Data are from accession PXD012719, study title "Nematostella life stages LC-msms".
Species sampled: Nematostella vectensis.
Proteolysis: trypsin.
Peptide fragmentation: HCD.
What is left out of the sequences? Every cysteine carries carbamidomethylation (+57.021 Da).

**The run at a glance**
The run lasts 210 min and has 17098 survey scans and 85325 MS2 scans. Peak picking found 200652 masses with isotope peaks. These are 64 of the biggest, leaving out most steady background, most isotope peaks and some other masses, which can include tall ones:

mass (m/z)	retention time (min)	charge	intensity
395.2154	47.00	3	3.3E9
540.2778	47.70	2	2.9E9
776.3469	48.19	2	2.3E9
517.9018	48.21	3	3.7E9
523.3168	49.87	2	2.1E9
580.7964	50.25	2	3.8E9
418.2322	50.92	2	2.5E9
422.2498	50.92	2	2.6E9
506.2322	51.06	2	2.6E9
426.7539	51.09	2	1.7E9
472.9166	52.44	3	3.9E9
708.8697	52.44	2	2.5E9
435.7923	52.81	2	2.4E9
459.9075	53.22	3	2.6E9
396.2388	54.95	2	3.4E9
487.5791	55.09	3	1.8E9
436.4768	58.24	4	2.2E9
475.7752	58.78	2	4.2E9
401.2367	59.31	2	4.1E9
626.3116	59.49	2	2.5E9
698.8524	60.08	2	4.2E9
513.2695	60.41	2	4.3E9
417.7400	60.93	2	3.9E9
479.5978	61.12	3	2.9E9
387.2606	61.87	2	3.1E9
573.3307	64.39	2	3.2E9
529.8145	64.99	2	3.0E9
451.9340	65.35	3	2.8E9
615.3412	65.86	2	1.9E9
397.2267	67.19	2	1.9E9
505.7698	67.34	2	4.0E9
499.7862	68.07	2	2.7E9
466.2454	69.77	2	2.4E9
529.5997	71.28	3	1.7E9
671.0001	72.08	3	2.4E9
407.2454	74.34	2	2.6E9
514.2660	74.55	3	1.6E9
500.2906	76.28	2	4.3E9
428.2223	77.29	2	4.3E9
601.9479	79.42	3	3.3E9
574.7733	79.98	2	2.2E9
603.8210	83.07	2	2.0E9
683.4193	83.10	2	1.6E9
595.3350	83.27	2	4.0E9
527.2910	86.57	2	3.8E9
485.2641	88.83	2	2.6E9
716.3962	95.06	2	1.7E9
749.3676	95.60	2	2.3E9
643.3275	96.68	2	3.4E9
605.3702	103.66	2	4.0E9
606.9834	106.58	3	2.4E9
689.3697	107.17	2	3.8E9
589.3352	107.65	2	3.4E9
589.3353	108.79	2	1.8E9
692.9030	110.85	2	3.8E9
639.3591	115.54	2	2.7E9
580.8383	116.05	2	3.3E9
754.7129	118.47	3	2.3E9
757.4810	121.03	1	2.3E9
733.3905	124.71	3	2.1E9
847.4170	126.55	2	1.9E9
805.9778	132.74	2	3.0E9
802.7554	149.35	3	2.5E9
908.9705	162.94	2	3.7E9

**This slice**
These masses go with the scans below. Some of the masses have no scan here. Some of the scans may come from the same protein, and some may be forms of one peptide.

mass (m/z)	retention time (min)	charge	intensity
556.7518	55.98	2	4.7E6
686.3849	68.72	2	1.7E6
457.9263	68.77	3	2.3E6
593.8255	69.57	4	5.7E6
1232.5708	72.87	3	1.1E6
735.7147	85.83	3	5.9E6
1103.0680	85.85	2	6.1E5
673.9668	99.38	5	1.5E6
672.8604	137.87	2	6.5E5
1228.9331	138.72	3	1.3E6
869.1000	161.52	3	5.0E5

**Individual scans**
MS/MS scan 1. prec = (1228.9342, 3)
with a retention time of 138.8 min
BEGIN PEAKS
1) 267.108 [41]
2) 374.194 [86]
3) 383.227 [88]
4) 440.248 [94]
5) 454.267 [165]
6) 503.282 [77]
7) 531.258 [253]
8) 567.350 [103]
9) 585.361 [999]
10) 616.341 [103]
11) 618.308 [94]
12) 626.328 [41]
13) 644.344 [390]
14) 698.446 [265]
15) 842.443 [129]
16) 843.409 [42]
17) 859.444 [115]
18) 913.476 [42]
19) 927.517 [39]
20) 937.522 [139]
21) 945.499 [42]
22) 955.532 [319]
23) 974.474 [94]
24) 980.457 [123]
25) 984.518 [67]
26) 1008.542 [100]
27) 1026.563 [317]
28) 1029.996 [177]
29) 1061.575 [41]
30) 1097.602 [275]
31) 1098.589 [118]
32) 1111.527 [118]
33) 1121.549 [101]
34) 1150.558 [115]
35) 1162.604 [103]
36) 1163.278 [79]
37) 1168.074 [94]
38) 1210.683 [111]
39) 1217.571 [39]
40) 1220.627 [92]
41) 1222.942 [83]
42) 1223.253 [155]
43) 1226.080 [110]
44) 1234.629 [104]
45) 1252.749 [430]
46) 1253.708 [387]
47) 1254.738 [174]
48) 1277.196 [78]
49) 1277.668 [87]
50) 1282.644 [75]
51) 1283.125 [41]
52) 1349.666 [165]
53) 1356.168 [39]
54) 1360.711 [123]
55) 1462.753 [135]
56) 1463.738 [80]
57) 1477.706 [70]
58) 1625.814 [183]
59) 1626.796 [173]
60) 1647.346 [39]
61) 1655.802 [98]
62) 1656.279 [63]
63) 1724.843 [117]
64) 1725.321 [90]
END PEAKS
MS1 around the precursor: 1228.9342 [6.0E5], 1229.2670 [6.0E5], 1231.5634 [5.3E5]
Candidate: VHHELNQFCSVHTLQEVYIDLFDQIDENLK isolated at M+1
Est. probability: 90%
Protein: Band 7 domain-containing protein (NEMVEDRAFT_v1g140391, A7T0H4)
Peak annotations:
374.194: b3
503.282: y4
618.308: y5
843.409: b14-NH3 2+
859.444: y7
974.474: y8
980.457: b16 2+
1029.996: b17 2+
1111.527: b18 2+
1121.549: y9
1168.074: b19 2+
1222.942: parent-NH3 3+
1234.629: y10
1349.666: y11
1462.753: y12
1477.706: y24 2+
1625.814: y13
1655.802: b27 2+
1724.843: y14

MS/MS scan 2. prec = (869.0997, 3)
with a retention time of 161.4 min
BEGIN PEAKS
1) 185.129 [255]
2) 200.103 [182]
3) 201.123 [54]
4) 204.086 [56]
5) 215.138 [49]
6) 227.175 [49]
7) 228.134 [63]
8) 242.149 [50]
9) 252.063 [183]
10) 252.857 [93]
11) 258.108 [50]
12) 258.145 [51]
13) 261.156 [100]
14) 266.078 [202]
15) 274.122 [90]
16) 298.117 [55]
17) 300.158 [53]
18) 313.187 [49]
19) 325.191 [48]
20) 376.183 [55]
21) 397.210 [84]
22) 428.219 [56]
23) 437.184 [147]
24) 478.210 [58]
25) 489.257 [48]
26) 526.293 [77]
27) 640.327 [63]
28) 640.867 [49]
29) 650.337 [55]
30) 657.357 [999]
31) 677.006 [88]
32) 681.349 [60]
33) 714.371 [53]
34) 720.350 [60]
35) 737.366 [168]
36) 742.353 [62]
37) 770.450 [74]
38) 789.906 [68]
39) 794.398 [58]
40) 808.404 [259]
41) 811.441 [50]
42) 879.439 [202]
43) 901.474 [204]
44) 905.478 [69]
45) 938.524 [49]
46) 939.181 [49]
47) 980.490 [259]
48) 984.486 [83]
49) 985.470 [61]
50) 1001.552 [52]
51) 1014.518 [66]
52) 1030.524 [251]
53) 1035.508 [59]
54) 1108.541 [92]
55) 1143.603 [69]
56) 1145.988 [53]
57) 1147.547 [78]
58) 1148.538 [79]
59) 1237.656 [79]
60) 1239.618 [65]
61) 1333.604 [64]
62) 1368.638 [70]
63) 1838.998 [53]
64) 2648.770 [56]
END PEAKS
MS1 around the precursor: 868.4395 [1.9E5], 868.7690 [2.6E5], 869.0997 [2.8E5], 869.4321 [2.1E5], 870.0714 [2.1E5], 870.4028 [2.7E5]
Candidate: AQIDQWLEYWQIEMIPALDNK isolated at M+1
Est. probability: 99%
Protein: GST C-terminal domain-containing protein (NEMVEDRAFT_v1g240962, A7RVG0)
Peak annotations:
200.103: b2
261.156: y2
300.158: internal-ALD
313.187: b3
376.183: y3
397.210: internal-PALD
428.219: b4
478.210: internal-YWQ
489.257: y4
640.327: y6-NH3
657.357: y6
742.353: b6
770.450: y7
901.474: y8
984.486: b8
1030.524: y9
1143.603: y10
1147.547: b9
1333.604: b10

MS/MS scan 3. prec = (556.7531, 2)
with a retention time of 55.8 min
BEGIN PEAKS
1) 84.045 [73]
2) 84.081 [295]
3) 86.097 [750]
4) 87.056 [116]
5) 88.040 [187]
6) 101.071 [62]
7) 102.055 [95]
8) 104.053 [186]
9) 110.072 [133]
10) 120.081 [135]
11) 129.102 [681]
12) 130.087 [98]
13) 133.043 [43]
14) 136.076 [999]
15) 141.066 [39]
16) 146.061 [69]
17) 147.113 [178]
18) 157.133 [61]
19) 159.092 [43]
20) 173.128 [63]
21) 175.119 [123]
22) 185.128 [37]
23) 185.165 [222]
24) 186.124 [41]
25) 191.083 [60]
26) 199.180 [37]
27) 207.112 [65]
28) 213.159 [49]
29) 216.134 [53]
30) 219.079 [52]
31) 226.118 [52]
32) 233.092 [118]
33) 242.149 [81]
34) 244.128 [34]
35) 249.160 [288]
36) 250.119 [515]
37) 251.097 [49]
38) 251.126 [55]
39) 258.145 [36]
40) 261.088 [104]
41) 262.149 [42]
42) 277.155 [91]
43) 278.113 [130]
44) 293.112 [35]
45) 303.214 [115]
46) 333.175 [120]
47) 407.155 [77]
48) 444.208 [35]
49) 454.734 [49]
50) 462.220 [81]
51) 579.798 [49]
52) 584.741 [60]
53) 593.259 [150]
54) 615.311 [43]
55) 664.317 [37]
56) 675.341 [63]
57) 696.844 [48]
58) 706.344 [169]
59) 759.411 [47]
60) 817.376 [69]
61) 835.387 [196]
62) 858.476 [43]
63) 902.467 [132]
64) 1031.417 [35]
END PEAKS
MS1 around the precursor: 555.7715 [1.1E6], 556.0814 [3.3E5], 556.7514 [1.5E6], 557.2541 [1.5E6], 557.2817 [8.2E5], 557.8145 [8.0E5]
Candidate: NYEIMEGEK
Est. probability: 90%
Protein: Band 7 domain-containing protein (NEMVEDRAFT_v1g140391, A7T0H4)
Peak annotations:
84.045: immonium E-H2O
84.081: immonium K-NH3
86.097: immonium L/I
87.056: a1
102.055: immonium E
104.053: immonium M
129.102: y1-H2O
130.087: y1-NH3
136.076: immonium Y
147.113: y1
250.119: a2
258.145: y2-H2O
261.088: b2-NH3
278.113: b2
293.112: internal-YE
333.175: y3
407.155: b3
444.208: y4-H2O
462.220: y4
593.259: y5
706.344: y6
817.376: y7-H2O
835.387: y7

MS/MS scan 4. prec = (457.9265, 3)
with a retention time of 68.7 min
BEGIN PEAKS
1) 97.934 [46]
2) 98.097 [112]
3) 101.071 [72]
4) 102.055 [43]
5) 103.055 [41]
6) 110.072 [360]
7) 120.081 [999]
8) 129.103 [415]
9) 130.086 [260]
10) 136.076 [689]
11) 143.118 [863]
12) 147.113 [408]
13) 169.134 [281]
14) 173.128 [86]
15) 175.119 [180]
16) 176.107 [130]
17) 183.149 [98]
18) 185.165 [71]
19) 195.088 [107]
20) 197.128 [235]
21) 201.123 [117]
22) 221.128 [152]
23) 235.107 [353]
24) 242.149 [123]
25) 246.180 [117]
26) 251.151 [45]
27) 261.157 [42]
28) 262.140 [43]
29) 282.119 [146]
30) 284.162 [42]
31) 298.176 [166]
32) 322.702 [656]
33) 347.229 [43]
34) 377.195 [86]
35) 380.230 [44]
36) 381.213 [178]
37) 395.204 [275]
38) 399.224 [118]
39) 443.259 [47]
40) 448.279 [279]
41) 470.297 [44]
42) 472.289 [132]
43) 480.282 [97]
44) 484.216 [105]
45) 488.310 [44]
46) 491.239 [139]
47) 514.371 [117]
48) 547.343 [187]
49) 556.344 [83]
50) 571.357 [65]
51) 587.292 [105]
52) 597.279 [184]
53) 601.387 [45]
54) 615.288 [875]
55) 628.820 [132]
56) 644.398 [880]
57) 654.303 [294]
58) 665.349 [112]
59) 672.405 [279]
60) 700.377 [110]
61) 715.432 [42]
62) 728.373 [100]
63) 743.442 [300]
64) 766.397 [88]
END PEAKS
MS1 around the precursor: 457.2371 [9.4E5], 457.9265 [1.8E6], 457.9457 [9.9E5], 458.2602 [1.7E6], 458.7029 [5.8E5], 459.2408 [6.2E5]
Candidate: HGSLYGLPVTTVK
Est. probability: 99%
Protein: Uncharacterized protein (NEMVEDRAFT_v1g238560, A7RIL3)
Peak annotations:
110.072: immonium H
129.103: y1-H2O
130.086: y1-NH3
136.076: immonium Y
147.113: y1
169.134: internal-PV-CO
173.128: internal-SL-CO
195.088: b2
197.128: internal-PV
201.123: internal-SL
246.180: y2
282.119: b3
298.176: internal-PVT
322.702: y6 2+
347.229: y3
377.195: b4-H2O
395.204: b4
399.224: internal-PVTT
448.279: y4
480.282: y9-H2O 2+
547.343: y5
587.292: a6
597.279: b6-H2O
615.288: b6
644.398: y6
700.377: a7
728.373: b7

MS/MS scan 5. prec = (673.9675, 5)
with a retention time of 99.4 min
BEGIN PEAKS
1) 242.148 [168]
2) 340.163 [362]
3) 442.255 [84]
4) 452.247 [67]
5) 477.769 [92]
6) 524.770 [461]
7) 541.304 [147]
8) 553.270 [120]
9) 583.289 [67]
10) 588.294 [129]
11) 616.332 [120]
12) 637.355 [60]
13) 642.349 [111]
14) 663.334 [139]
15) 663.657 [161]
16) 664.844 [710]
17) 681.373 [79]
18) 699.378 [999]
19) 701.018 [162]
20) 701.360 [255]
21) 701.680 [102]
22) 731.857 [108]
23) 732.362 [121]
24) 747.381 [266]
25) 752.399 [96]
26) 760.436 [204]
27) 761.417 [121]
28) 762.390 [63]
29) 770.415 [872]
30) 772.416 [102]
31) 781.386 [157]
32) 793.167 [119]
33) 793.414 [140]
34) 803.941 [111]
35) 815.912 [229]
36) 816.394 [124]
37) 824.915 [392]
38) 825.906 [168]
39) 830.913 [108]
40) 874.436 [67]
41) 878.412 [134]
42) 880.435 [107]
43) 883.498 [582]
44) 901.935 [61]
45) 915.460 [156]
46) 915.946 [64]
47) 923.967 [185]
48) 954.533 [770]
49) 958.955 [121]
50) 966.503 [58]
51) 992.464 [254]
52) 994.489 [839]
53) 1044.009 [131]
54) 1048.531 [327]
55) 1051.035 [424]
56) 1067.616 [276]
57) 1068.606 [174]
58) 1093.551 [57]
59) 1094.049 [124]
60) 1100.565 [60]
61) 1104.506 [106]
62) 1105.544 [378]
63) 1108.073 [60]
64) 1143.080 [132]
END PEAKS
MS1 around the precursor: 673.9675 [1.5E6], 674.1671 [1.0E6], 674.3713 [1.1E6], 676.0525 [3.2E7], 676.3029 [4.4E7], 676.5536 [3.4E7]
Candidate: VVASIDDEGKPIHALDVSPGGQLLALAGTGTHVK
Est. probability: 90%
Protein: Uncharacterized protein (NEMVEDRAFT_v1g238560, A7RIL3)
Peak annotations:
242.148: internal-LAG
340.163: internal-PGGQ
442.255: y9 2+
477.769: y10 2+
541.304: y5
616.332: b18 3+
642.349: y6
681.373: y7-H2O
699.378: y7
752.399: y8-H2O
760.436: y16 2+
770.415: y8
803.941: y17 2+
883.498: y9
915.460: b18-NH3 2+
923.967: b18 2+
954.533: y10
1067.616: y11
1093.551: b22 2+
1094.049: b22 2+ isotope

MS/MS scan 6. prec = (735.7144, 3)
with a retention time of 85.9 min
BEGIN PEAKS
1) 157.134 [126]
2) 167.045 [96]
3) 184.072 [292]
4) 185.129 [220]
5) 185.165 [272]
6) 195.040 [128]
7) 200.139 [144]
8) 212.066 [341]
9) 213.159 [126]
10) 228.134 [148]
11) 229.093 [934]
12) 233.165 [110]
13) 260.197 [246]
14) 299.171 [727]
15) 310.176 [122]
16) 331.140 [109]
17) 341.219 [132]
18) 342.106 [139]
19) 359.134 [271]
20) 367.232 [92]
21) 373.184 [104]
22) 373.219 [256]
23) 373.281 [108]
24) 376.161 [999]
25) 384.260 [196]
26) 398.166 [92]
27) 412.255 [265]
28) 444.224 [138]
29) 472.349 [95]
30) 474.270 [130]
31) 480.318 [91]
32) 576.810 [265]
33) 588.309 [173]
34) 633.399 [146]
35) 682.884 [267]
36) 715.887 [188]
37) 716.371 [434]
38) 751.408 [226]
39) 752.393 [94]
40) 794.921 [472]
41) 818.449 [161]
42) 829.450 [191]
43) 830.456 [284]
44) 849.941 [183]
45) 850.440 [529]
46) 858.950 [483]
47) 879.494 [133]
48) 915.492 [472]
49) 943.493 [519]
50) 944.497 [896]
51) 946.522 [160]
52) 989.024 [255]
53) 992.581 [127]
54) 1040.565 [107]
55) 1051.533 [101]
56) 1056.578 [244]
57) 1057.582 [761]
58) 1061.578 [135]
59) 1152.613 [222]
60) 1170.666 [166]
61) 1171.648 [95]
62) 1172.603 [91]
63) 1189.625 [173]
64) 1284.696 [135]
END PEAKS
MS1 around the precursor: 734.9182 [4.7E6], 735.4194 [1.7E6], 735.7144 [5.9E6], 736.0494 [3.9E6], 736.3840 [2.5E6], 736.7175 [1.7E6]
Candidate: NNFIQSAGAIQDKGCEVILK
Est. probability: 99%
Protein: Zinc finger ZPR1-type domain-containing protein (NEMVEDRAFT_v1g186301, A7S6J5)
Peak annotations:
157.134: internal-AI-CO
185.129: internal-AI
185.165: internal-VI-CO
212.066: b2-NH3
213.159: internal-VI
229.093: b2
260.197: y2
359.134: b3-NH3
373.281: y3
376.161: b3
472.349: y4
715.887: y13 2+
751.408: y14 2+
794.921: y15 2+
818.449: y7
849.941: y16-H2O 2+
850.440: y16-NH3 2+
858.950: y16 2+
915.492: y17 2+
989.024: y18 2+
1172.603: y10-NH3
1189.625: y10
1284.696: y11-H2O

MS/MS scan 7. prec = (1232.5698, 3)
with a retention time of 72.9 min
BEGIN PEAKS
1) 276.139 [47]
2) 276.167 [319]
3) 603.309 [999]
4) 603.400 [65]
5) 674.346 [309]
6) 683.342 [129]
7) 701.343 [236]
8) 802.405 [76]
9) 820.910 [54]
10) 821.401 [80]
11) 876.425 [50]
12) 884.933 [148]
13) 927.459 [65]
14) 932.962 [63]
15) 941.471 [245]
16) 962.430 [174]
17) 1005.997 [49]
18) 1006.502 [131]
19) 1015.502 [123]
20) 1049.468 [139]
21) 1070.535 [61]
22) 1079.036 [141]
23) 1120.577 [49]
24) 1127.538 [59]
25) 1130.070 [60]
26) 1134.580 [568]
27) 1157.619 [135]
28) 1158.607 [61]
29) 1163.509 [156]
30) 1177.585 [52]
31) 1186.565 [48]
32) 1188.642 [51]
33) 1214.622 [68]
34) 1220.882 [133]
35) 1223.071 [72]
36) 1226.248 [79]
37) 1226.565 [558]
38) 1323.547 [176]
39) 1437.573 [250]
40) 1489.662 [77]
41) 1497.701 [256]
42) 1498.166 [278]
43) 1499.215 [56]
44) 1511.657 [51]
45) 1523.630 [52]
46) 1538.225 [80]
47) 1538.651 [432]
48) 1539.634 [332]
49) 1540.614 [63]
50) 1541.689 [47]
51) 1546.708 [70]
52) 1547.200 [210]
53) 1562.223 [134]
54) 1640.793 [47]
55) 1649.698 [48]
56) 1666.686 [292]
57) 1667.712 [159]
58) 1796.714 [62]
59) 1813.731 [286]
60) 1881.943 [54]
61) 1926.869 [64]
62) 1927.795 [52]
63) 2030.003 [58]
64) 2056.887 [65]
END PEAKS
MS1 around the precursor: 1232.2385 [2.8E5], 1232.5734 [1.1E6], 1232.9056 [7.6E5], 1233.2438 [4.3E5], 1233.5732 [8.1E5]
Candidate: EADEKKPEELKDEVQIFQTNCNSCQAPTETR isolated at M+1
Est. probability: 98%
Protein: Zinc finger ZPR1-type domain-containing protein (NEMVEDRAFT_v1g186301, A7S6J5)
Peak annotations:
276.167: y2
603.309: y5
674.346: y6
683.342: b6-H2O
701.343: b6
802.405: y7
820.910: b14 2+
876.425: b15-NH3 2+
884.933: b15 2+
927.459: b8
932.962: b16-NH3 2+
941.471: b16 2+
962.430: y8
1005.997: b17-H2O 2+
1006.502: b17-NH3 2+
1049.468: y9
1070.535: b18-NH3 2+
1079.036: b18 2+
1120.577: b19-H2O 2+
1163.509: y10
1177.585: b20-H2O 2+
1186.565: b20 2+
1226.248: parent-H2O 3+
1226.565: parent-NH3 3+
1323.547: y11
1437.573: y12
1497.701: y25 2+
1538.651: y13
1546.708: b26 2+
1547.200: b26 2+ isotope
1640.793: b14
1666.686: y14
1796.714: y15-NH3
1813.731: y15
1881.943: b16
1926.869: y16

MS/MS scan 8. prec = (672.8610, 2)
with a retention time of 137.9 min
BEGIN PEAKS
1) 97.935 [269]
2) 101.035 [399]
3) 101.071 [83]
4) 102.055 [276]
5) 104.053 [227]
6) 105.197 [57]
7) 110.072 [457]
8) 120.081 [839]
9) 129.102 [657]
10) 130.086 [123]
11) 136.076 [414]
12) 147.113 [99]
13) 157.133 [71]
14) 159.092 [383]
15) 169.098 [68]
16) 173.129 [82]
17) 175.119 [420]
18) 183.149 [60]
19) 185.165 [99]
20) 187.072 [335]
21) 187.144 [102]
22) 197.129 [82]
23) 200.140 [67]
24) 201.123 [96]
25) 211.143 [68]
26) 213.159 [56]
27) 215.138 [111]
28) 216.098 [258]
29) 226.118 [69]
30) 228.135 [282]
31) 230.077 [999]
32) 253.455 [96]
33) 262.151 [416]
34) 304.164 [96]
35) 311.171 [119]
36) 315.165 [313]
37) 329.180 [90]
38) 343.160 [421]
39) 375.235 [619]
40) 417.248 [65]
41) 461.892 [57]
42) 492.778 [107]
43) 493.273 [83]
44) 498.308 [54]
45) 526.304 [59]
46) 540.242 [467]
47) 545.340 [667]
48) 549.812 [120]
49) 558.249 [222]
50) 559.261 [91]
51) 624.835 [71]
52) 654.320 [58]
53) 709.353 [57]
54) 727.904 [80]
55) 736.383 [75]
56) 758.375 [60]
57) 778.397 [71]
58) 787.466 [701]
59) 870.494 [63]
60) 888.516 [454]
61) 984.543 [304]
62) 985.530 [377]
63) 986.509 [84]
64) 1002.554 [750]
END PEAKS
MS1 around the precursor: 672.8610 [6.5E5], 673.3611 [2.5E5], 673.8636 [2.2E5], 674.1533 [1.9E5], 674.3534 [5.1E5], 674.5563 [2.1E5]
Candidate: [Carbamyl]-GELNTIEGILSR
Est. probability: 90%
Protein: Zinc finger ZPR1-type domain-containing protein (NEMVEDRAFT_v1g186301, A7S6J5)
Peak annotations:
101.035: b1
102.055: immonium E
173.129: internal-LS-CO
175.119: y1
187.072: internal-EG
187.144: internal-TI-CO
197.129: internal-TI-H2O
200.140: internal-LN-CO
201.123: internal-LS
215.138: internal-TI
216.098: internal-NT
228.135: internal-LN
230.077: b2
262.151: y2
315.165: a3
329.180: y6-NH3 2+
343.160: b3
375.235: y3
492.778: y9-H2O 2+
493.273: y9-NH3 2+
540.242: b5-H2O
545.340: y5
549.812: y10-NH3 2+
558.249: b5
787.466: y7
888.516: y8
984.543: y9-H2O
985.530: y9-NH3
1002.554: y9

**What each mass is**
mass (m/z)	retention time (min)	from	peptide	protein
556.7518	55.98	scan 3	NYEIMEGEK	Band 7 domain-containing protein (A7T0H4)
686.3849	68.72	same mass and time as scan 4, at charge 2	HGSLYGLPVTTVK	Uncharacterized protein (A7RIL3)
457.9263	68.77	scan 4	HGSLYGLPVTTVK	Uncharacterized protein (A7RIL3)
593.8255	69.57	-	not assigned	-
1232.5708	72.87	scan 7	EADEKKPEELKDEVQIFQTNCNSCQAPTETR isolated at M+1	Zinc finger ZPR1-type domain-containing protein (A7S6J5)
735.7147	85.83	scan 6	NNFIQSAGAIQDKGCEVILK	Zinc finger ZPR1-type domain-containing protein (A7S6J5)
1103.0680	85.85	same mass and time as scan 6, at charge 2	NNFIQSAGAIQDKGCEVILK	Zinc finger ZPR1-type domain-containing protein (A7S6J5)
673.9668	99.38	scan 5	VVASIDDEGKPIHALDVSPGGQLLALAGTGTHVK	Uncharacterized protein (A7RIL3)
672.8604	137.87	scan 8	[Carbamyl]-GELNTIEGILSR	Zinc finger ZPR1-type domain-containing protein (A7S6J5)
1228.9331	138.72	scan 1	VHHELNQFCSVHTLQEVYIDLFDQIDENLK isolated at M+1	Band 7 domain-containing protein (A7T0H4)
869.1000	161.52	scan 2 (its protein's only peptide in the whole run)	AQIDQWLEYWQIEMIPALDNK isolated at M+1	GST C-terminal domain-containing protein (A7RVG0) (rests on one peptide)

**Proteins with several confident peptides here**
- Scans 1 and 3: 2 peptides of Band 7 domain-containing protein (NEMVEDRAFT_v1g140391, A7T0H4). These scans cover residues 121-150 and 183-191 of its 321 residues.
- Scans 4 and 5: 2 peptides of Uncharacterized protein (NEMVEDRAFT_v1g238560, A7RIL3). These scans cover residues 70-82 and 301-334 of its 339 residues.
- Scans 6, 7 and 8: 3 peptides of Zinc finger ZPR1-type domain-containing protein (NEMVEDRAFT_v1g186301, A7S6J5). These scans cover residues 64-83, 118-129 and 222-252 of its 442 residues.